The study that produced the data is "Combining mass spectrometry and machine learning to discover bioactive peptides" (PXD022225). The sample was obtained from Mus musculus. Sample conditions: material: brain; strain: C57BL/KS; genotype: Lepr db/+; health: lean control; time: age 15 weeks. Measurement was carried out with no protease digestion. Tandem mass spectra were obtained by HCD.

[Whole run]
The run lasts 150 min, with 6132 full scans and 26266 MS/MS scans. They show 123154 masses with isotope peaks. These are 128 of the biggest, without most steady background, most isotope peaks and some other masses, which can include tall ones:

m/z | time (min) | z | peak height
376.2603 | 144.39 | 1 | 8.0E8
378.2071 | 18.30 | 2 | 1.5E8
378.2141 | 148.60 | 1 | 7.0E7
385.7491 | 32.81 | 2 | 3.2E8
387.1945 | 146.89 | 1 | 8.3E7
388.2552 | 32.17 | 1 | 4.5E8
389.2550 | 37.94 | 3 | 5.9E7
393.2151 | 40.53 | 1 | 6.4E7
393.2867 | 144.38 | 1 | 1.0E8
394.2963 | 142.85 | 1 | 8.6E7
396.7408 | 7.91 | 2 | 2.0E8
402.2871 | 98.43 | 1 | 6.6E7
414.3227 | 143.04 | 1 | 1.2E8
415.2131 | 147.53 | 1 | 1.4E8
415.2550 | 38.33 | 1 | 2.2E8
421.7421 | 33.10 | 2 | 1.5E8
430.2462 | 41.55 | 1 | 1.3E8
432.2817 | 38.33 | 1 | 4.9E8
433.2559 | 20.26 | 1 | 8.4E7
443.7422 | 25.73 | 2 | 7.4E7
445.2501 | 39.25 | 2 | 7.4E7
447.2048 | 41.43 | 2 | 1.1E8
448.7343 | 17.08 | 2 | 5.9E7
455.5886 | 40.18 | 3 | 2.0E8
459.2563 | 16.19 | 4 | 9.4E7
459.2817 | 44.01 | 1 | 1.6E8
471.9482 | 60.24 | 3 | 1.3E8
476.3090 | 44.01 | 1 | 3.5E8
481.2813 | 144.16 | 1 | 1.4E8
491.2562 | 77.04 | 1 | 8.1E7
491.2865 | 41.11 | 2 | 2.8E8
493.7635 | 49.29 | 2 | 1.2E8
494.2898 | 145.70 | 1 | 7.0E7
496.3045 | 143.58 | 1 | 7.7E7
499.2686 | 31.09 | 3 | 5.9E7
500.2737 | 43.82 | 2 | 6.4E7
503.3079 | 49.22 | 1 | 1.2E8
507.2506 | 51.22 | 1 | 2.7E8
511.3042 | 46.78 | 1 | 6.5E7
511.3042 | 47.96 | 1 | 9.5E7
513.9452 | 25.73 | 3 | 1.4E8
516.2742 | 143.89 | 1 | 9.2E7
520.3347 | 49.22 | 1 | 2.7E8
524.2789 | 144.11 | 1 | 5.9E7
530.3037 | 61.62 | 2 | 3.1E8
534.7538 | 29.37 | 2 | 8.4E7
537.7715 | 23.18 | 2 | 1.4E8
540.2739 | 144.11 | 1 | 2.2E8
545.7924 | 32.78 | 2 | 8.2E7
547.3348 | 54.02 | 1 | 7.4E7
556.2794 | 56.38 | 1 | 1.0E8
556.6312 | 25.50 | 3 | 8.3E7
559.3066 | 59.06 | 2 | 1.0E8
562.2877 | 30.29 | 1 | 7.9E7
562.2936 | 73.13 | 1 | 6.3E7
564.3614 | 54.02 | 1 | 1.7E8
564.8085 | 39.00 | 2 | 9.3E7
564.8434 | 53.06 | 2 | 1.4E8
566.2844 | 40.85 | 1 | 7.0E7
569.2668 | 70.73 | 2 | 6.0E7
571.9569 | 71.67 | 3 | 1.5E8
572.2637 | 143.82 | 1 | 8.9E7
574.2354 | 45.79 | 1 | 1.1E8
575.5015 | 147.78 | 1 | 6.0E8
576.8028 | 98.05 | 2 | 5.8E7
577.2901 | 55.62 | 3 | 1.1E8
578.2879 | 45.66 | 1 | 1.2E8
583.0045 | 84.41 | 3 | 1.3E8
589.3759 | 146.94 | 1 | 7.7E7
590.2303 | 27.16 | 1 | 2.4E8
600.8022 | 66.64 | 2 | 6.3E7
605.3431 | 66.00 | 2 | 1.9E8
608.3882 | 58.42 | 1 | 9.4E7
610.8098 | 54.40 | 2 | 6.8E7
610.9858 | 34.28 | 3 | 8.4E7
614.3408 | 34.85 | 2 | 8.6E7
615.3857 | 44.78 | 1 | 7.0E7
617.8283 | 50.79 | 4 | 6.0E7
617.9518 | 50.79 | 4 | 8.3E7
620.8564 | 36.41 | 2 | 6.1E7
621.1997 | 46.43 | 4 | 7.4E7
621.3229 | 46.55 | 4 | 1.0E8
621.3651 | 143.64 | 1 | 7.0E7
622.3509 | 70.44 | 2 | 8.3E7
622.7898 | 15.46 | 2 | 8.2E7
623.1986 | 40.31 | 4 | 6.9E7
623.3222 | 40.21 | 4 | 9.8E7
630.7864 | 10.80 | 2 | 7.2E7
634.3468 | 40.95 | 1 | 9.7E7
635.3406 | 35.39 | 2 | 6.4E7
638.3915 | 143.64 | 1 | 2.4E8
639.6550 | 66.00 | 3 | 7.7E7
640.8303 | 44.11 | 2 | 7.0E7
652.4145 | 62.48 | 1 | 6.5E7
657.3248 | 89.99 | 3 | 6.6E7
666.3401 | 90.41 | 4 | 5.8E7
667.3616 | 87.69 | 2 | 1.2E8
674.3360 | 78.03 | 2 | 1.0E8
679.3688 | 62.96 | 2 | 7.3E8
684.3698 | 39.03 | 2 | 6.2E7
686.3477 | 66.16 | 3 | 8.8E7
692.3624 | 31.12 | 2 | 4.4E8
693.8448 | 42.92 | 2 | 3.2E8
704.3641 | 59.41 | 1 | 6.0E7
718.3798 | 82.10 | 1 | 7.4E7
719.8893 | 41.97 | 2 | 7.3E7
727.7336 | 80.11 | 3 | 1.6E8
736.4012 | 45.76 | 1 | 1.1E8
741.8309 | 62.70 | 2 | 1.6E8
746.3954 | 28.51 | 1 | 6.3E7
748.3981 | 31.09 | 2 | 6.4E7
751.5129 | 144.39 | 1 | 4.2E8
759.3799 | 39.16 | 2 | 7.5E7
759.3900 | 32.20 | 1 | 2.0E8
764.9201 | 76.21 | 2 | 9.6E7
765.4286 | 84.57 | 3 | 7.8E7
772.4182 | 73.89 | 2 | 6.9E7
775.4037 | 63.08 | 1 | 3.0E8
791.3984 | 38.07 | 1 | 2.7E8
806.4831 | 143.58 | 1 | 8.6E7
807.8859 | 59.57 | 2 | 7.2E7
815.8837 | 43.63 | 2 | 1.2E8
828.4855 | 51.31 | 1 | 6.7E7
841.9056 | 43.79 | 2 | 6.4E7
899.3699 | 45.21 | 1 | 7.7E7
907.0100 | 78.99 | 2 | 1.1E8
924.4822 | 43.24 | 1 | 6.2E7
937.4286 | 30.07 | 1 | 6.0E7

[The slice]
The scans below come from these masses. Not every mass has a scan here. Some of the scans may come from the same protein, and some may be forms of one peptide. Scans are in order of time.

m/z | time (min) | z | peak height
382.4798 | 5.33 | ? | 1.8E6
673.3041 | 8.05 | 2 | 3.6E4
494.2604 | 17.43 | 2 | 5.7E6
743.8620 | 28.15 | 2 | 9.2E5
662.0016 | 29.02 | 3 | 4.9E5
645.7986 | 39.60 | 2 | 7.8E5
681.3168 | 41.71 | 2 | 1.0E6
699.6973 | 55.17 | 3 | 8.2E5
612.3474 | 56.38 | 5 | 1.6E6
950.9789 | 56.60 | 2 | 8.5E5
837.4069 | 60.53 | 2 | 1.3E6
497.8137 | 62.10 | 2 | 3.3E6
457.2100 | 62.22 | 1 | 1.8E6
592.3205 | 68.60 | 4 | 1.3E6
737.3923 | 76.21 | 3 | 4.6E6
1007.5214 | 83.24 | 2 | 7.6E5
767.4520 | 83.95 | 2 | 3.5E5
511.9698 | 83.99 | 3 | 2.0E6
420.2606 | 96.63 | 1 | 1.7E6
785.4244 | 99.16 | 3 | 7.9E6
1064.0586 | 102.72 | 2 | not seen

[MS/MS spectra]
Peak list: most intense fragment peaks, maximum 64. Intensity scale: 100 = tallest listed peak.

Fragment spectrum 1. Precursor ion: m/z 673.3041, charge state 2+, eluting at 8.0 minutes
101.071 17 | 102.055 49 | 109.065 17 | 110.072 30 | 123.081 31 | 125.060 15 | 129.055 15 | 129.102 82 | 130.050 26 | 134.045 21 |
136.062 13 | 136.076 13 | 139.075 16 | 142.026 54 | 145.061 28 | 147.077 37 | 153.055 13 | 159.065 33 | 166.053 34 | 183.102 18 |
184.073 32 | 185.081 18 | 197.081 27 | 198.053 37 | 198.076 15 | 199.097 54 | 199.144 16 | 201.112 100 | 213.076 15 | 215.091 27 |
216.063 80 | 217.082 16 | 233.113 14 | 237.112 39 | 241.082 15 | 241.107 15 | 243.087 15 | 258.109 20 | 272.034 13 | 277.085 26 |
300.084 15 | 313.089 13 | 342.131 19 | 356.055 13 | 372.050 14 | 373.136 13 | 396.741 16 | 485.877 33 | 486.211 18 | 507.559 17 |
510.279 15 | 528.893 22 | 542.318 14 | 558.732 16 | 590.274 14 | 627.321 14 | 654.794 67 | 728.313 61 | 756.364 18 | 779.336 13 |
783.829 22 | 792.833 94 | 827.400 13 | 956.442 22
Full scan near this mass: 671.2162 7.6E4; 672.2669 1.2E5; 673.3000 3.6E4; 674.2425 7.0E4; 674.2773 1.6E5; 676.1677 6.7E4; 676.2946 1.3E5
Annotation: [(147.077, "y1 +Q"), (627.321, "b6"), (756.364, "b7 +E"), (827.400, "b8 +A"), (956.442, "b9 +E"), (130.050, "y1-NH3"), (258.109, "y2-NH3"), (373.136, "y3-NH3"), (101.071, "Imm-Q"), (102.055, "Imm-E")]
Putative IDs:
1) ARAEAQEAEDQQ, probability 85%

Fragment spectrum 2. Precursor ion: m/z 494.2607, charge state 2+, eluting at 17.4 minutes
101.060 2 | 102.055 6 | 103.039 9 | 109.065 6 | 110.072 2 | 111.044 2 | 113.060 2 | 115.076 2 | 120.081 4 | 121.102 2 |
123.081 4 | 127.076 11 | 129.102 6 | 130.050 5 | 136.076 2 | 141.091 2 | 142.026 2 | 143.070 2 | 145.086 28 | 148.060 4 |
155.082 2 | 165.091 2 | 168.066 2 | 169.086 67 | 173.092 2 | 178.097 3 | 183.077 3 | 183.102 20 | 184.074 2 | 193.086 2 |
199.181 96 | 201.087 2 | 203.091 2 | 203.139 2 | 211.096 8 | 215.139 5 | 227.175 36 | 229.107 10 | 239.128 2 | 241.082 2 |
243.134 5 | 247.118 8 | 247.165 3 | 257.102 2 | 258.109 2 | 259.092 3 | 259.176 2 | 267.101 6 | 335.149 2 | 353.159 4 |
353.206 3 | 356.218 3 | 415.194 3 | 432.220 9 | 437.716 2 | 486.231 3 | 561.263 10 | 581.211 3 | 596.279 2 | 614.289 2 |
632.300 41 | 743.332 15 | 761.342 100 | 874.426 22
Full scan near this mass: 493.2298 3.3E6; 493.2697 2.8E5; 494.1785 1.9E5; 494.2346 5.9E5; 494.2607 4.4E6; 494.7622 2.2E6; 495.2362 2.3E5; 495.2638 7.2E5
Annotation: [(148.060, "y1 +E"), (432.220, "y3 +RQ"), (561.263, "y4 +E"), (632.300, "y5 +A"), (761.342, "y6 +E"), (874.426, "y7 +L"), (437.716, "y7 2+"), (227.175, "b2 +LL"), (356.218, "b3 +E"), (130.050, "y1-H2O"), (258.109, "y2-H2O"), (259.092, "y2-NH3"), (415.194, "y3-NH3"), (614.289, "y5-H2O"), (743.332, "y6-H2O"), (199.181, "a2"), (173.092, "int(EA-CO)"), (183.077, "int(EA-H2O)"), (201.087, "int(EA)"), (215.139, "int(LE-CO)"), (243.134, "int(LE)"), (486.231, "int(EAER)"), (102.055, "Imm-E")]
Putative IDs:
1) LLEAERQE, probability 99%

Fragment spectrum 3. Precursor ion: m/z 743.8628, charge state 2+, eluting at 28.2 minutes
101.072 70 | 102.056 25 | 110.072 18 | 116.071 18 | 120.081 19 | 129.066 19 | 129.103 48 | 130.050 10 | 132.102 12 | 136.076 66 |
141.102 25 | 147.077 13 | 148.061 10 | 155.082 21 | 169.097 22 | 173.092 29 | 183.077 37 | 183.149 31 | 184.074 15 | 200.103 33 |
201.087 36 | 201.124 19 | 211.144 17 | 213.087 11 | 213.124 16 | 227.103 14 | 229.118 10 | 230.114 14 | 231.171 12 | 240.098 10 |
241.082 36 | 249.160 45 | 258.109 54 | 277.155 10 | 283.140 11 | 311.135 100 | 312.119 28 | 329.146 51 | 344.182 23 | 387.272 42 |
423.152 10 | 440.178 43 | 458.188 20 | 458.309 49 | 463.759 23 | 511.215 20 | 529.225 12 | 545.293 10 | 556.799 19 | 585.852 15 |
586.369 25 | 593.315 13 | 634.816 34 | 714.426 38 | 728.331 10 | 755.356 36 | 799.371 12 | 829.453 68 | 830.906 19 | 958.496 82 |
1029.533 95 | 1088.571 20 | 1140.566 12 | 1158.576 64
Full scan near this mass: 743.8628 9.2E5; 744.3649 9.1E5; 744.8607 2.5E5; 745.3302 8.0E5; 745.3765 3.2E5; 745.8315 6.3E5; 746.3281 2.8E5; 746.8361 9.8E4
Annotation: [(132.102, "y1 +L"), (231.171, "y2 +V"), (387.272, "y3 +R"), (458.309, "y4 +A"), (586.369, "y5 +Q"), (714.426, "y6 +Q"), (829.453, "y7 +D"), (958.496, "y8 +E"), (1029.533, "y9 +A"), (1158.576, "y10 +E"), (201.087, "b2 +EA"), (329.146, "b3 +Q"), (458.188, "b4 +E"), (529.225, "b5 +A"), (1140.566, "y10-H2O"), (634.816, "y11-H2O 2+"), (183.077, "b2-H2O"), (311.135, "b3-H2O"), (312.119, "b3-NH3"), (440.178, "b4-H2O"), (511.215, "b5-H2O"), (102.056, "a1"), (173.092, "a2"), (200.103, "int(AQ)"), (230.114, "int(QE-CO)"), (240.098, "int(QE-H2O)"), (258.109, "int(QE)"), (101.072, "Imm-Q")]
Putative IDs:
1) EAQEAEDQQARVL, probability 99%

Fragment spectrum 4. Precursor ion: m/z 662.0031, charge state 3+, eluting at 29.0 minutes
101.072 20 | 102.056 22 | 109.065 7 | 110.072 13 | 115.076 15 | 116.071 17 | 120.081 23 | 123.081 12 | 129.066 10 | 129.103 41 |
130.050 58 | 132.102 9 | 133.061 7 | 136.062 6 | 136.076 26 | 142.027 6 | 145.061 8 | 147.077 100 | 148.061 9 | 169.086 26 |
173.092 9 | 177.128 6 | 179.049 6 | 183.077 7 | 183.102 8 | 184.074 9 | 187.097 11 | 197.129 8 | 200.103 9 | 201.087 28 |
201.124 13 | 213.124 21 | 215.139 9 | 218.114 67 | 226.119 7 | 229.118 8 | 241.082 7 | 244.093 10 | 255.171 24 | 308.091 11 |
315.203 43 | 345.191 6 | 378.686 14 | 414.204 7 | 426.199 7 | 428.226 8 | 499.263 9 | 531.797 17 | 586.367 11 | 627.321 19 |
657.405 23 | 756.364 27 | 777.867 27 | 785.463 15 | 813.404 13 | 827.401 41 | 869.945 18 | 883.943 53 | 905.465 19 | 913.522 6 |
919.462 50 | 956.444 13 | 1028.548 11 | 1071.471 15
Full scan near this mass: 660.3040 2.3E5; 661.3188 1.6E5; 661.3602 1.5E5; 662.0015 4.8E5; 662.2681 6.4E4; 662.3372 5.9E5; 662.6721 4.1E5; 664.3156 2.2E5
Relative to scan 1, the neutral mass is about 638.39 Da heavier. Shared peaks include that scan's b6, b7, b8, b9 and y1.
Annotation: [(147.077, "y1 +Q"), (218.114, "y2 +A"), (586.367, "y5 +RVL"), (657.405, "y6 +A"), (785.463, "y7 +Q"), (913.522, "y8 +Q"), (1028.548, "y9 +D"), (428.226, "b4"), (499.263, "b5 +A"), (627.321, "b6 +Q"), (756.364, "b7 +E"), (378.686, "b7 2+"), (827.401, "b8 +A"), (414.204, "b8 2+"), (956.444, "b9 +E"), (1071.471, "b10 +D"), (777.867, "b14 2+"), (883.943, "b16 2+ +VL"), (919.462, "b17 2+ +A"), (129.066, "y1-H2O"), (130.050, "y1-NH3"), (200.103, "y2-H2O"), (201.087, "y2-NH3"), (244.093, "int(DQ)"), (101.072, "Imm-Q"), (102.056, "Imm-E")]
Putative IDs:
1) ARAEAQEAEDQQARVLAQ, probability 99%

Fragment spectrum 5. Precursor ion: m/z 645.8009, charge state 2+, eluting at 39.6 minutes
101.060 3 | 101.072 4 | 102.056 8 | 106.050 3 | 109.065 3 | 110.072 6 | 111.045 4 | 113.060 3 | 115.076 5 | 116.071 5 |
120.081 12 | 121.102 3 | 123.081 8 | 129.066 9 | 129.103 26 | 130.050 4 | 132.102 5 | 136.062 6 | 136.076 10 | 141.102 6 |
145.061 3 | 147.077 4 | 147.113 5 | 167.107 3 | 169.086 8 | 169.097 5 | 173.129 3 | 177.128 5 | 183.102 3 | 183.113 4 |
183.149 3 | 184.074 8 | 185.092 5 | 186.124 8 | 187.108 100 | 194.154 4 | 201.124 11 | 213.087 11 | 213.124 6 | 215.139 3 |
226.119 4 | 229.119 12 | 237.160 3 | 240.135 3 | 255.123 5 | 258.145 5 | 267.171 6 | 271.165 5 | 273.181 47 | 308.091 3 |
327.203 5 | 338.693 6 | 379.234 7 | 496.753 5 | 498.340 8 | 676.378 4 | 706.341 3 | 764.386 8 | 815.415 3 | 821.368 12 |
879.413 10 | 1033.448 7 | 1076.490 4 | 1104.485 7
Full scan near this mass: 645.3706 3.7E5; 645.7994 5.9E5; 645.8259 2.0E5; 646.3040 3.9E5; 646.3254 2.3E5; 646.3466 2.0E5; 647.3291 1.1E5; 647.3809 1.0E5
Annotation: [(187.108, "y2 +PA"), (258.145, "y3 +A"), (379.234, "b4"), (706.341, "b7 +PDD"), (821.368, "b8 +D"), (1033.448, "b10 +PD"), (1104.485, "b11 +A"), (169.097, "y2-H2O"), (240.135, "y3-H2O"), (1076.490, "a11")]
Putative IDs:
1) PPLAPDDDPDAPA, probability 90%

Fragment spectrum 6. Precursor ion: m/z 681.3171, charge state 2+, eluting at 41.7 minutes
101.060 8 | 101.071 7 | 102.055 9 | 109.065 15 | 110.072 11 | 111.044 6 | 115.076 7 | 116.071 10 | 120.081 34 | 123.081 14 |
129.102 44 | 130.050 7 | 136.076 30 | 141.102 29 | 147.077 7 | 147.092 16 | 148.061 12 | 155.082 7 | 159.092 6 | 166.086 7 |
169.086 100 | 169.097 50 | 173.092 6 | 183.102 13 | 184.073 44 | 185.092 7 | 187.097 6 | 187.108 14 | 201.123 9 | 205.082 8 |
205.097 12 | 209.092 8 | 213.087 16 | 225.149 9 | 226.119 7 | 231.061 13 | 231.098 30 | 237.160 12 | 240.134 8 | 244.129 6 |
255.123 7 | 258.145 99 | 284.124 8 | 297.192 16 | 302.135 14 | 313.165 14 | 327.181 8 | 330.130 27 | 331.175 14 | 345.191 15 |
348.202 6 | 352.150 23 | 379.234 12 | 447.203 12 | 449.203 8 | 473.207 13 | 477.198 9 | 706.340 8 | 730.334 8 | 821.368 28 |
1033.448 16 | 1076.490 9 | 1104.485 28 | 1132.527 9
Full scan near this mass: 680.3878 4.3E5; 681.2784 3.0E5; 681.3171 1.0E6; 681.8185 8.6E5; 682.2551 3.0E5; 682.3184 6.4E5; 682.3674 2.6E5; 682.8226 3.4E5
Compared with scan 5, the neutral mass is about 71.03 Da heavier. The peaks in common include that scan's b4, b7, b8, b10 and b11. Moved by the same mass: scan 5's y2 to 258.145 (y3 here).
Annotation: [(258.145, "y3 +PAA"), (379.234, "b4"), (706.340, "b7 +PDD"), (821.368, "b8 +D"), (1033.448, "b10 +PD"), (1104.485, "b11 +A"), (240.134, "y3-H2O"), (1076.490, "a11")]
Putative IDs:
1) PPLAPDDDPDAPAA, probability 90%

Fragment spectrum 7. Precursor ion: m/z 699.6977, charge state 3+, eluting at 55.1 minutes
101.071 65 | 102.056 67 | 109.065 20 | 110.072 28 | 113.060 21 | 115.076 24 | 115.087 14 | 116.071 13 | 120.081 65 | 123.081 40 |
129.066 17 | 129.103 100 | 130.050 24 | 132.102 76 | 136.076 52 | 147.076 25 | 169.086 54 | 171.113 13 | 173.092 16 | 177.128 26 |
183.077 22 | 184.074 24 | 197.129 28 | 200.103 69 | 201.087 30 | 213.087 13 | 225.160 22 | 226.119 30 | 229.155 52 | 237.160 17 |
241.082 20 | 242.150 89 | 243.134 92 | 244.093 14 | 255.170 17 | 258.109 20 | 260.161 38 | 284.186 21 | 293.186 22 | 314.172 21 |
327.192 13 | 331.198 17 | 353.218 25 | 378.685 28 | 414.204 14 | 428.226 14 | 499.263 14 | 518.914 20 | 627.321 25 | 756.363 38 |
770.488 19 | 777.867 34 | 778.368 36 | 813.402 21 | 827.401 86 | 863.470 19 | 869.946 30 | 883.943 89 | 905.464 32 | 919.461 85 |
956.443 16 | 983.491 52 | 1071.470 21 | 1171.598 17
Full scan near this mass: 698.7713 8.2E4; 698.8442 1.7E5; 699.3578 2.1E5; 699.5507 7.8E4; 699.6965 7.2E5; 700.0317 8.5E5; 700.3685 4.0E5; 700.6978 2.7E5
Relative to scan 4, this peptide measures about 113.08 Da heavier. Shared peaks include scan 4's b7 2+, b8, b8 2+, b9, b10, b14 2+, b16 2+ and b17 2+. Shifted by that mass: scan 4's y1 to 260.161 (y2 here), y2 to 331.198 (y3 here), y6 to 770.488 (y7 here).
Annotation: [(132.102, "y1 +L"), (260.161, "y2 +Q"), (331.198, "y3 +A"), (770.488, "y7"), (428.226, "b4"), (499.263, "b5 +A"), (627.321, "b6 +Q"), (756.363, "b7 +E"), (378.685, "b7 2+"), (827.401, "b8 +A"), (414.204, "b8 2+"), (956.443, "b9 +E"), (1071.470, "b10 +D"), (777.867, "b14 2+"), (883.943, "b16 2+ +VL"), (919.461, "b17 2+ +A"), (983.491, "b18 2+ +Q"), (242.150, "y2-H2O"), (243.134, "y2-NH3"), (314.172, "y3-NH3"), (101.071, "Imm-Q"), (102.056, "Imm-E"), (778.368, "b14 2+ isotope")]
Putative IDs:
1) ARAEAQEAEDQQARVLAQL, probability 99%

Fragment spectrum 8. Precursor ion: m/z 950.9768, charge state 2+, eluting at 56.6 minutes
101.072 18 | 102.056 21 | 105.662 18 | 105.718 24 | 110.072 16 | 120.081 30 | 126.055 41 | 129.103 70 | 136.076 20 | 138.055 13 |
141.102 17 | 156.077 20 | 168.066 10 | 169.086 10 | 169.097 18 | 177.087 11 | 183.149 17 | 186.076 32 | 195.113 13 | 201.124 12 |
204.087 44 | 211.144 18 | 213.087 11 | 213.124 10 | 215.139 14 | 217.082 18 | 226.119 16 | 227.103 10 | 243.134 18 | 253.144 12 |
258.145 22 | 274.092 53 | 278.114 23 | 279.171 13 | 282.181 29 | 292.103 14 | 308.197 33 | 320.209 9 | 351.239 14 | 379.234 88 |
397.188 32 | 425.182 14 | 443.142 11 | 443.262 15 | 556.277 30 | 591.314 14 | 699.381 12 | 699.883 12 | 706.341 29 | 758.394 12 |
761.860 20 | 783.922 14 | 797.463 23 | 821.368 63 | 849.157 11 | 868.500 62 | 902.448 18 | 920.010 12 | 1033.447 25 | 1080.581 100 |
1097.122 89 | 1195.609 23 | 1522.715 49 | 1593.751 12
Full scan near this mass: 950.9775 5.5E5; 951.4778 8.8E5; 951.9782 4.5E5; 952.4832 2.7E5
Compared with scan 6, the neutral mass is about 539.32 Da heavier. Recurring here: that scan's b4, b7, b8 and b10. Shifted by that mass: that scan's y3 to 797.463 (y8 here).
Annotation: [(797.463, "y8"), (868.500, "y9 +A"), (1080.581, "y11 +PD"), (1195.609, "y12 +D"), (1522.715, "y15 +PDD"), (761.860, "y15 2+"), (1593.751, "y16 +A"), (902.448, "y18 2+ +PL"), (195.113, "b2 +PP"), (308.197, "b3 +L"), (379.234, "b4 +A"), (591.314, "b6 +PD"), (706.341, "b7 +D"), (821.368, "b8 +D"), (1033.447, "b10 +PD"), (351.239, "a4"), (282.181, "int(PLA)"), (443.142, "int(PDDD)"), (101.072, "Imm-Q")]
Putative IDs:
1) PPLAPDDDPDAPAAQLARA, probability 99%

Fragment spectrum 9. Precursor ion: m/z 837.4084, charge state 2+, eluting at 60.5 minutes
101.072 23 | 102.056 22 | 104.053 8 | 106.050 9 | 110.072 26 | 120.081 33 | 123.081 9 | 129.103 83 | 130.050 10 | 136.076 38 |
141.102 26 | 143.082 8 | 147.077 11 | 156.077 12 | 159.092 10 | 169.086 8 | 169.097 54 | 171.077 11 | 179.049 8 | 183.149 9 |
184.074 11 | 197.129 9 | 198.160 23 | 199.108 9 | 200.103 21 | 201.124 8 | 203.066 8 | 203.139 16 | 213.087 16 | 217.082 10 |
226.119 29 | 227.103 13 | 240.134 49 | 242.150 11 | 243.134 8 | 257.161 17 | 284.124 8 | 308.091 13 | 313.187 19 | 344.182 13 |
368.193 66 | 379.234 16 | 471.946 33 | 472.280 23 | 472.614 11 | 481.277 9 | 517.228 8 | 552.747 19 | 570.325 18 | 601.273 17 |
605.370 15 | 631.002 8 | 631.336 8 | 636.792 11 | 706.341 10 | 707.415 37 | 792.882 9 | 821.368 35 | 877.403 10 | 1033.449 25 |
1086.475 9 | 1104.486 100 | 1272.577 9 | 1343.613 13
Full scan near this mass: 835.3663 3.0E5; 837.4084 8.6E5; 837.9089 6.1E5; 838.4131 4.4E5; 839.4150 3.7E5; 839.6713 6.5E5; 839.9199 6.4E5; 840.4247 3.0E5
Relative to scan 8, the neutral mass is about 227.14 Da lighter. The peaks in common include scan 8's b4, b7, b8 and b10. Shifted by that mass: that scan's y8 to 570.325 (y6 here).
Annotation: [(203.139, "y2 +LA"), (570.325, "y6"), (379.234, "b4"), (706.341, "b7 +PDD"), (821.368, "b8 +D"), (1033.449, "b10 +PD"), (1104.486, "b11 +A"), (1272.577, "b13 +PA"), (1343.613, "b14 +A"), (313.187, "y3-H2O"), (1086.475, "b11-H2O"), (240.134, "int(APA)"), (284.124, "int(APD)"), (368.193, "int(PAAQ)"), (481.277, "int(PAAQL)"), (101.072, "Imm-Q")]
Putative IDs:
1) PPLAPDDDPDAPAAQLA, probability 99%

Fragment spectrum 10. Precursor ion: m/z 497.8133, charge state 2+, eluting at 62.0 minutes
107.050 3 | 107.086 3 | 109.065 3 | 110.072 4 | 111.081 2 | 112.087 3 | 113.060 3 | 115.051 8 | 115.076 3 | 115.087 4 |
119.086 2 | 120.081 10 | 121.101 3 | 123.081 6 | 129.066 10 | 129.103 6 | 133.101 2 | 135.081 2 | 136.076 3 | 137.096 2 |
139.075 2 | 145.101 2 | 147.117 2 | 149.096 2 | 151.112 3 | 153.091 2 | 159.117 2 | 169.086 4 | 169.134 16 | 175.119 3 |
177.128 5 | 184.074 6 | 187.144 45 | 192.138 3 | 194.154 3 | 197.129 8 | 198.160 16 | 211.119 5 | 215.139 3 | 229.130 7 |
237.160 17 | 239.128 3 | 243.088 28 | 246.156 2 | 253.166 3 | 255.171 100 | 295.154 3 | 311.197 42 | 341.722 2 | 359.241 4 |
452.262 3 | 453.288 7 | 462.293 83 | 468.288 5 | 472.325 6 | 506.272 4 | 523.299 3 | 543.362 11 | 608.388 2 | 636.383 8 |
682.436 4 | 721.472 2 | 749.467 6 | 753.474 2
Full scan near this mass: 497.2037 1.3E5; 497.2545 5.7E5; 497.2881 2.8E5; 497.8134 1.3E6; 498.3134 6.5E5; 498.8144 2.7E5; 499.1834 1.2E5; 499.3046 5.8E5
Annotation: [(246.156, "y2 +RA"), (359.241, "y3 +L"), (472.325, "y4 +L"), (543.362, "y5 +A"), (452.262, "b4"), (523.299, "b5 +A"), (636.383, "b6 +L"), (749.467, "b7 +L"), (453.288, "b8 2+ +R"), (229.130, "y2-NH3"), (682.436, "y6-NH3"), (341.722, "y6-NH3 2+"), (753.474, "y7-NH3"), (506.272, "b5-NH3"), (197.129, "a2"), (608.388, "a6"), (721.472, "a7"), (112.087, "Imm-R-NH3")]
Putative IDs:
1) [-17.0265]-QLARALLRA, probability 90%

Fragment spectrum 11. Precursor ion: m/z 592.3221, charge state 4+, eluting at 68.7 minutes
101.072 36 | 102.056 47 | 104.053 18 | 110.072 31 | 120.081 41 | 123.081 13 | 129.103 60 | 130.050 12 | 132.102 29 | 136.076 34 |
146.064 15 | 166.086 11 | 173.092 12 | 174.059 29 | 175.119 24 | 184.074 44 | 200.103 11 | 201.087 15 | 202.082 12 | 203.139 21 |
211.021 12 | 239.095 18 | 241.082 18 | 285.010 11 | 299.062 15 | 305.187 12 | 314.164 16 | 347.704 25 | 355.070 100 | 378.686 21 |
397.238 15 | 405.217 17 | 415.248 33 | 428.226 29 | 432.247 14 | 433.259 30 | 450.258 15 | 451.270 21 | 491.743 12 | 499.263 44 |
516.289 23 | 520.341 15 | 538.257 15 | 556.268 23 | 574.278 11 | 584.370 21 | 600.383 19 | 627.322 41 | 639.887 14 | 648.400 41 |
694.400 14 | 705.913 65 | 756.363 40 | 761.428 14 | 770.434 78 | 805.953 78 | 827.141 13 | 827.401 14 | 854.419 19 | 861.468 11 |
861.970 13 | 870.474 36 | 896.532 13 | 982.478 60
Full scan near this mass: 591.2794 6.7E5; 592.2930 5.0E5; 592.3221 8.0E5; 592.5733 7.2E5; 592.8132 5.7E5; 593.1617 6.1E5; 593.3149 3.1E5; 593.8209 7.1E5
Against scan 7, this peptide measures about 269.19 Da heavier. The peaks in common include scan 7's b4, b5, b6, b7, b7 2+ and b8. Shifted by that mass: scan 7's y3 to 600.383 (y5 here).
Annotation: [(175.119, "y1 +R"), (600.383, "y5"), (520.341, "y9 2+"), (584.370, "y10 2+ +Q"), (648.400, "y11 2+ +Q"), (705.913, "y12 2+ +D"), (770.434, "y13 2+ +E"), (805.953, "y14 2+ +A"), (870.474, "y15 2+ +E"), (428.226, "b4"), (499.263, "b5 +A"), (627.322, "b6 +Q"), (314.164, "b6 2+"), (756.363, "b7 +E"), (378.686, "b7 2+"), (827.401, "b8 +A"), (639.887, "y11-NH3 2+"), (761.428, "y13-H2O 2+"), (861.468, "y15-H2O 2+"), (101.072, "Imm-Q"), (102.056, "Imm-E"), (861.970, "y15-H2O 2+ isotope")]
Putative IDs:
1) ARAEAQEAEDQQARVLAQLLR, probability 99%

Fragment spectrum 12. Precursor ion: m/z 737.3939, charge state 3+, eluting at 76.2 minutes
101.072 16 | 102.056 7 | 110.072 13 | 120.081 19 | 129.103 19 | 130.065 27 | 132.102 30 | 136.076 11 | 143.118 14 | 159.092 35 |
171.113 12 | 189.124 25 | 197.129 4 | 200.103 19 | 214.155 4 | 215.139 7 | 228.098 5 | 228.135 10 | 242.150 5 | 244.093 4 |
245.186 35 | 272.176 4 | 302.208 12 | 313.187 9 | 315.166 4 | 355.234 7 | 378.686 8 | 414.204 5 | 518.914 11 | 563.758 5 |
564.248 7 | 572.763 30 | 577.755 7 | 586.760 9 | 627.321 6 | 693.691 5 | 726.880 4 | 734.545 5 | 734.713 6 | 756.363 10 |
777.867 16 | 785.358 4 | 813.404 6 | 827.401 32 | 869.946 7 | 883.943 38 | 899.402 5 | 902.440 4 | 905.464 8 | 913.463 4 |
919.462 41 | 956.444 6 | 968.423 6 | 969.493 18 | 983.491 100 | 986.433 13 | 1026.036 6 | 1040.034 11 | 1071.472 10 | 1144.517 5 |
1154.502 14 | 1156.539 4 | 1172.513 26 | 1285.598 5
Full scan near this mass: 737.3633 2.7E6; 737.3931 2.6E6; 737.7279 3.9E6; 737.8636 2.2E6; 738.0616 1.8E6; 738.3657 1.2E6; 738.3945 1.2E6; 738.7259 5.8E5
Against scan 7, the neutral mass is about 113.09 Da heavier. The peaks in common include that scan's b8 2+, b9, b10, b14 2+, b16 2+, b17 2+, b18 2+ and y1.
Annotation: [(132.102, "y1 +L"), (245.186, "y2 +L"), (627.321, "b6"), (756.363, "b7 +E"), (378.686, "b7 2+"), (827.401, "b8 +A"), (414.204, "b8 2+"), (956.444, "b9 +E"), (1071.472, "b10 +D"), (777.867, "b14 2+"), (883.943, "b16 2+ +VL"), (919.462, "b17 2+ +A"), (983.491, "b18 2+ +Q"), (1040.034, "b19 2+ +L"), (355.234, "y3-H2O"), (200.103, "int(AQ)"), (214.155, "int(QL-CO)"), (242.150, "int(QL)"), (244.093, "int(DQ)"), (313.187, "int(LAQ)"), (101.072, "Imm-Q"), (102.056, "Imm-E")]
Putative IDs:
1) ARAEAQEAEDQQARVLAQLL, probability 99%
Probably mixed in: INSFGHENSWIGL (2+, m/z 737.36): y2 189.124, b2 228.135, y3 302.208, b3 315.166, b7 785.358, b8 899.402, b9 986.433, b10 1172.513, b11 1285.598

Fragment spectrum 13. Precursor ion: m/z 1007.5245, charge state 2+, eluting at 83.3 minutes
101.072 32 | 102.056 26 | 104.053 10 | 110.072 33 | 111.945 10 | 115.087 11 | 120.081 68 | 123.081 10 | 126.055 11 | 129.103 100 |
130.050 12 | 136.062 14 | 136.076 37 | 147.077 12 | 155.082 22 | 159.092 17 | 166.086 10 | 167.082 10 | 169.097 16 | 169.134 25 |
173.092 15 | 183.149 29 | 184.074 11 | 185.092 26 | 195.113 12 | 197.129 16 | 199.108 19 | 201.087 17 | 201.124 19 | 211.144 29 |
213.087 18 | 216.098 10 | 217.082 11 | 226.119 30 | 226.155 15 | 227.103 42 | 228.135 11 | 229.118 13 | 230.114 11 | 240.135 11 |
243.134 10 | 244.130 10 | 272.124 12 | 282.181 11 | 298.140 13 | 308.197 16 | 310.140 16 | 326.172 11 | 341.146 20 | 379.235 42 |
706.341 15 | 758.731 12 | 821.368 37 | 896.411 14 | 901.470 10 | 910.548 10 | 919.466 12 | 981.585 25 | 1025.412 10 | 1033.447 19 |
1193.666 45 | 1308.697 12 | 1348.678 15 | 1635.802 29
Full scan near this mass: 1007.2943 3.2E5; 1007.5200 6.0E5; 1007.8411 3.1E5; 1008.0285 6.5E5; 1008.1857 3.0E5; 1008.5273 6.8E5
Relative to scan 8, this peptide measures about 113.10 Da heavier. Recurring here: scan 8's b2, b3, b4, b7, b8 and b10. Shifted by that mass: that scan's y8 to 910.548 (y9 here), y9 to 981.585 (y10 here), y11 to 1193.666 (y12 here), y12 to 1308.697 (y13 here), y15 to 1635.802 (y16 here).
Annotation: [(910.548, "y9"), (981.585, "y10 +A"), (1193.666, "y12 +PD"), (1308.697, "y13 +D"), (1635.802, "y16 +PDD"), (195.113, "b2 +PP"), (308.197, "b3 +L"), (379.235, "b4 +A"), (706.341, "b7 +PDD"), (821.368, "b8 +D"), (1033.447, "b10 +PD"), (240.135, "int(APA)"), (282.181, "int(PLA)"), (101.072, "Imm-Q")]
Putative IDs:
1) PPLAPDDDPDAPAAQLARAL, probability 90%

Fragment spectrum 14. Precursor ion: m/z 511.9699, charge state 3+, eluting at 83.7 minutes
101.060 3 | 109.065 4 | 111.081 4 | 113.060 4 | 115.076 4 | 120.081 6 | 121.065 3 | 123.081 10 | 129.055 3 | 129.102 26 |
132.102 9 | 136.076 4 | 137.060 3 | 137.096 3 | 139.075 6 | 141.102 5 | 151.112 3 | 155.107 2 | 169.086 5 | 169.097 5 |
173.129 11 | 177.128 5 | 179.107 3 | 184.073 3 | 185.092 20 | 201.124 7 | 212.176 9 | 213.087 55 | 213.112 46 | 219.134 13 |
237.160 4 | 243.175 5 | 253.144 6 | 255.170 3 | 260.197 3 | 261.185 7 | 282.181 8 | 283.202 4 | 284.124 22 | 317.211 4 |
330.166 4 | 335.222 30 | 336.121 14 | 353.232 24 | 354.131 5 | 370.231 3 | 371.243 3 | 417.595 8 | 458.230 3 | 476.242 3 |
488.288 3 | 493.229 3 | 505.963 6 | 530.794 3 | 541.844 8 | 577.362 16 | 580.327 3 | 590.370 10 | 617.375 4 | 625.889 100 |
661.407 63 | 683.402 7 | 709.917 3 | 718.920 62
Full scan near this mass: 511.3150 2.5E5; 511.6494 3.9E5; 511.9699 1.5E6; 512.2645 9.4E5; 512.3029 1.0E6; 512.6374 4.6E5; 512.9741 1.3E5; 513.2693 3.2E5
Annotation: [(541.844, "y10 2+"), (577.362, "y11 2+ +A"), (625.889, "y12 2+ +P"), (417.595, "y12 3+"), (661.407, "y13 2+ +A"), (718.920, "y14 2+ +D"), (213.087, "b2 +PD"), (284.124, "b3 +A"), (617.375, "y12-NH3 2+"), (709.917, "y14-H2O 2+"), (185.092, "a2"), (505.963, "parent-H2O 3+"), (141.102, "int(AP-CO)"), (169.097, "int(AP)")]
Putative IDs:
1) PDAPAAQLARALLRA, probability 90%

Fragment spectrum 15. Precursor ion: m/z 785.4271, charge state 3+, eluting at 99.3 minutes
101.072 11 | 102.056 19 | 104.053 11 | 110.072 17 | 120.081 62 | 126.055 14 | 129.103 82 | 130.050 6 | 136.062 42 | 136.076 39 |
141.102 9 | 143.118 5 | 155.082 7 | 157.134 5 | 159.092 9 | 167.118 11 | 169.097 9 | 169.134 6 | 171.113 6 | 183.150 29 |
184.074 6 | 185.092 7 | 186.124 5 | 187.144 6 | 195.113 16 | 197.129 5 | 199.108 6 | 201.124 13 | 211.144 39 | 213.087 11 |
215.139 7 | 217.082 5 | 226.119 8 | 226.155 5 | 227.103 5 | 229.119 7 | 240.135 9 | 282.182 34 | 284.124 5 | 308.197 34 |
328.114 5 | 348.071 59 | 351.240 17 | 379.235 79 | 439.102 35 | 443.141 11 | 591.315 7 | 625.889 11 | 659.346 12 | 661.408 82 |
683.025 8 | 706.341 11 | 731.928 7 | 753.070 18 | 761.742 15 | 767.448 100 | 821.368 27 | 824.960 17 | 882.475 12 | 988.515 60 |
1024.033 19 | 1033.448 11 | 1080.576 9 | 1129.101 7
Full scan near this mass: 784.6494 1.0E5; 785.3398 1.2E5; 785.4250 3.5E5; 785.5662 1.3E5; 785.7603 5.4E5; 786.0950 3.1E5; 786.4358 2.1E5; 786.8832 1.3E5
Against scan 13, the neutral mass is about 340.23 Da heavier. Shared peaks include that scan's b2, b3, b4, b7, b8 and b10.
Annotation: [(625.889, "y12 2+"), (661.408, "y13 2+ +A"), (767.448, "y15 2+ +PD"), (824.960, "y16 2+ +D"), (882.475, "y17 2+ +D"), (988.515, "y19 2+ +PD"), (1024.033, "y20 2+ +A"), (683.025, "y20 3+"), (1080.576, "y21 2+ +L"), (1129.101, "y22 2+ +P"), (753.070, "y22 3+"), (195.113, "b2 +PP"), (308.197, "b3 +L"), (379.235, "b4 +A"), (591.315, "b6 +PD"), (706.341, "b7 +D"), (821.368, "b8 +D"), (1033.448, "b10 +PD"), (167.118, "a2"), (351.240, "a4"), (141.102, "int(AP-CO)"), (169.097, "int(AP)"), (183.150, "int(PL-CO)"), (185.092, "int(PD-CO)"), (211.144, "int(PL)"), (213.087, "int(PD)"), (240.135, "int(APA)"), (282.182, "int(PLA)"), (284.124, "int(APD)"), (328.114, "int(PDD)"), (443.141, "int(PDDD)"), (101.072, "Imm-Q")]
Putative IDs:
1) PPLAPDDDPDAPAAQLARALLRA, probability 90%

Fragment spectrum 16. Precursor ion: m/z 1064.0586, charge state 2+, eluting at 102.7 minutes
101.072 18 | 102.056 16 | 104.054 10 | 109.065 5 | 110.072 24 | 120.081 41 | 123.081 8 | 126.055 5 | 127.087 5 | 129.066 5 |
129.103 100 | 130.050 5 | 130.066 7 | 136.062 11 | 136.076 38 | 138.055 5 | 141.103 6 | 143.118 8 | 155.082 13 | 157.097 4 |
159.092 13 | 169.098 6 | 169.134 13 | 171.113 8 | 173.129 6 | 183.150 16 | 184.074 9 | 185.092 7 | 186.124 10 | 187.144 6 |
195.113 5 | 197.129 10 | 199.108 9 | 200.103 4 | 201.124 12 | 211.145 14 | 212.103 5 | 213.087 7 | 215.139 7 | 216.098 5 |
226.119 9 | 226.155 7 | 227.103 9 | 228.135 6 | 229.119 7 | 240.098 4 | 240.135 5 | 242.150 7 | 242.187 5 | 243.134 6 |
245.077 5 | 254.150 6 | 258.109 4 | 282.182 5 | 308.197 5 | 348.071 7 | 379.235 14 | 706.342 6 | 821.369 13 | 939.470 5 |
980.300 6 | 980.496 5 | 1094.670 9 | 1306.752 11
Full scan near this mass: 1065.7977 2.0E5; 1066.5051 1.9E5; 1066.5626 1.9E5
Against scan 13, the neutral mass is about 113.07 Da heavier. Shared peaks include scan 13's b2, b3, b4, b7 and b8. Shifted by that mass: scan 13's y10 to 1094.670 (y11 here), y12 to 1306.752 (y13 here).
Annotation: [(1094.670, "y11"), (1306.752, "y13 +PD"), (195.113, "b2 +PP"), (308.197, "b3 +L"), (379.235, "b4 +A"), (706.342, "b7 +PDD"), (821.369, "b8 +D"), (101.072, "Imm-Q")]
Putative IDs:
1) PPLAPDDDPDAPAAQLARALL, probability 90%

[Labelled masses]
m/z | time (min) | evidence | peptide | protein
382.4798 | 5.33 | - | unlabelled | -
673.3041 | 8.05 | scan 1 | ARAEAQEAEDQQ | Pcsk1n
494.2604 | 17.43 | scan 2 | LLEAERQE | Pcsk1n
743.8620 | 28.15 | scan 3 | EAQEAEDQQARVL | Pcsk1n
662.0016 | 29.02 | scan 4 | ARAEAQEAEDQQARVLAQ | Pcsk1n
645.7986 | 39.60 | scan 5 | PPLAPDDDPDAPA | Pcsk1n
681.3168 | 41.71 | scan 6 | PPLAPDDDPDAPAA | Pcsk1n
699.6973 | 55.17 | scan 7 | ARAEAQEAEDQQARVLAQL | Pcsk1n
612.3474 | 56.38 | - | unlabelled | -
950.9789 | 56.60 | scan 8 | PPLAPDDDPDAPAAQLARA | Pcsk1n
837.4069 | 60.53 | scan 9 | PPLAPDDDPDAPAAQLA | Pcsk1n
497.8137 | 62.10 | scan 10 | [-17.0265]-QLARALLRA | Pcsk1n
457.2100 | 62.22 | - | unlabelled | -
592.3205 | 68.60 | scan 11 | ARAEAQEAEDQQARVLAQLLR | Pcsk1n
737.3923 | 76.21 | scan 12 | ARAEAQEAEDQQARVLAQLL | Pcsk1n
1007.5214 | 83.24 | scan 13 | PPLAPDDDPDAPAAQLARAL | Pcsk1n
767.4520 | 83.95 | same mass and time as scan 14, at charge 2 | PDAPAAQLARALLRA | Pcsk1n
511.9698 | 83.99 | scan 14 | PDAPAAQLARALLRA | Pcsk1n
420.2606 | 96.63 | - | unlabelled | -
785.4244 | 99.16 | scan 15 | PPLAPDDDPDAPAAQLARALLRA | Pcsk1n
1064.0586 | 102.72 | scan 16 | PPLAPDDDPDAPAAQLARALL | Pcsk1n

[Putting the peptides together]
- Scans 1, 2, 3, 4, 5, 6, 7, 8, 9, 10, 11, 12, 13, 14, 15 and 16: 16 peptides of ProSAAS (Pcsk1n, Q9QXV0). These scans cover residues 82-89, 91-111 and 121-143 of its 258 residues.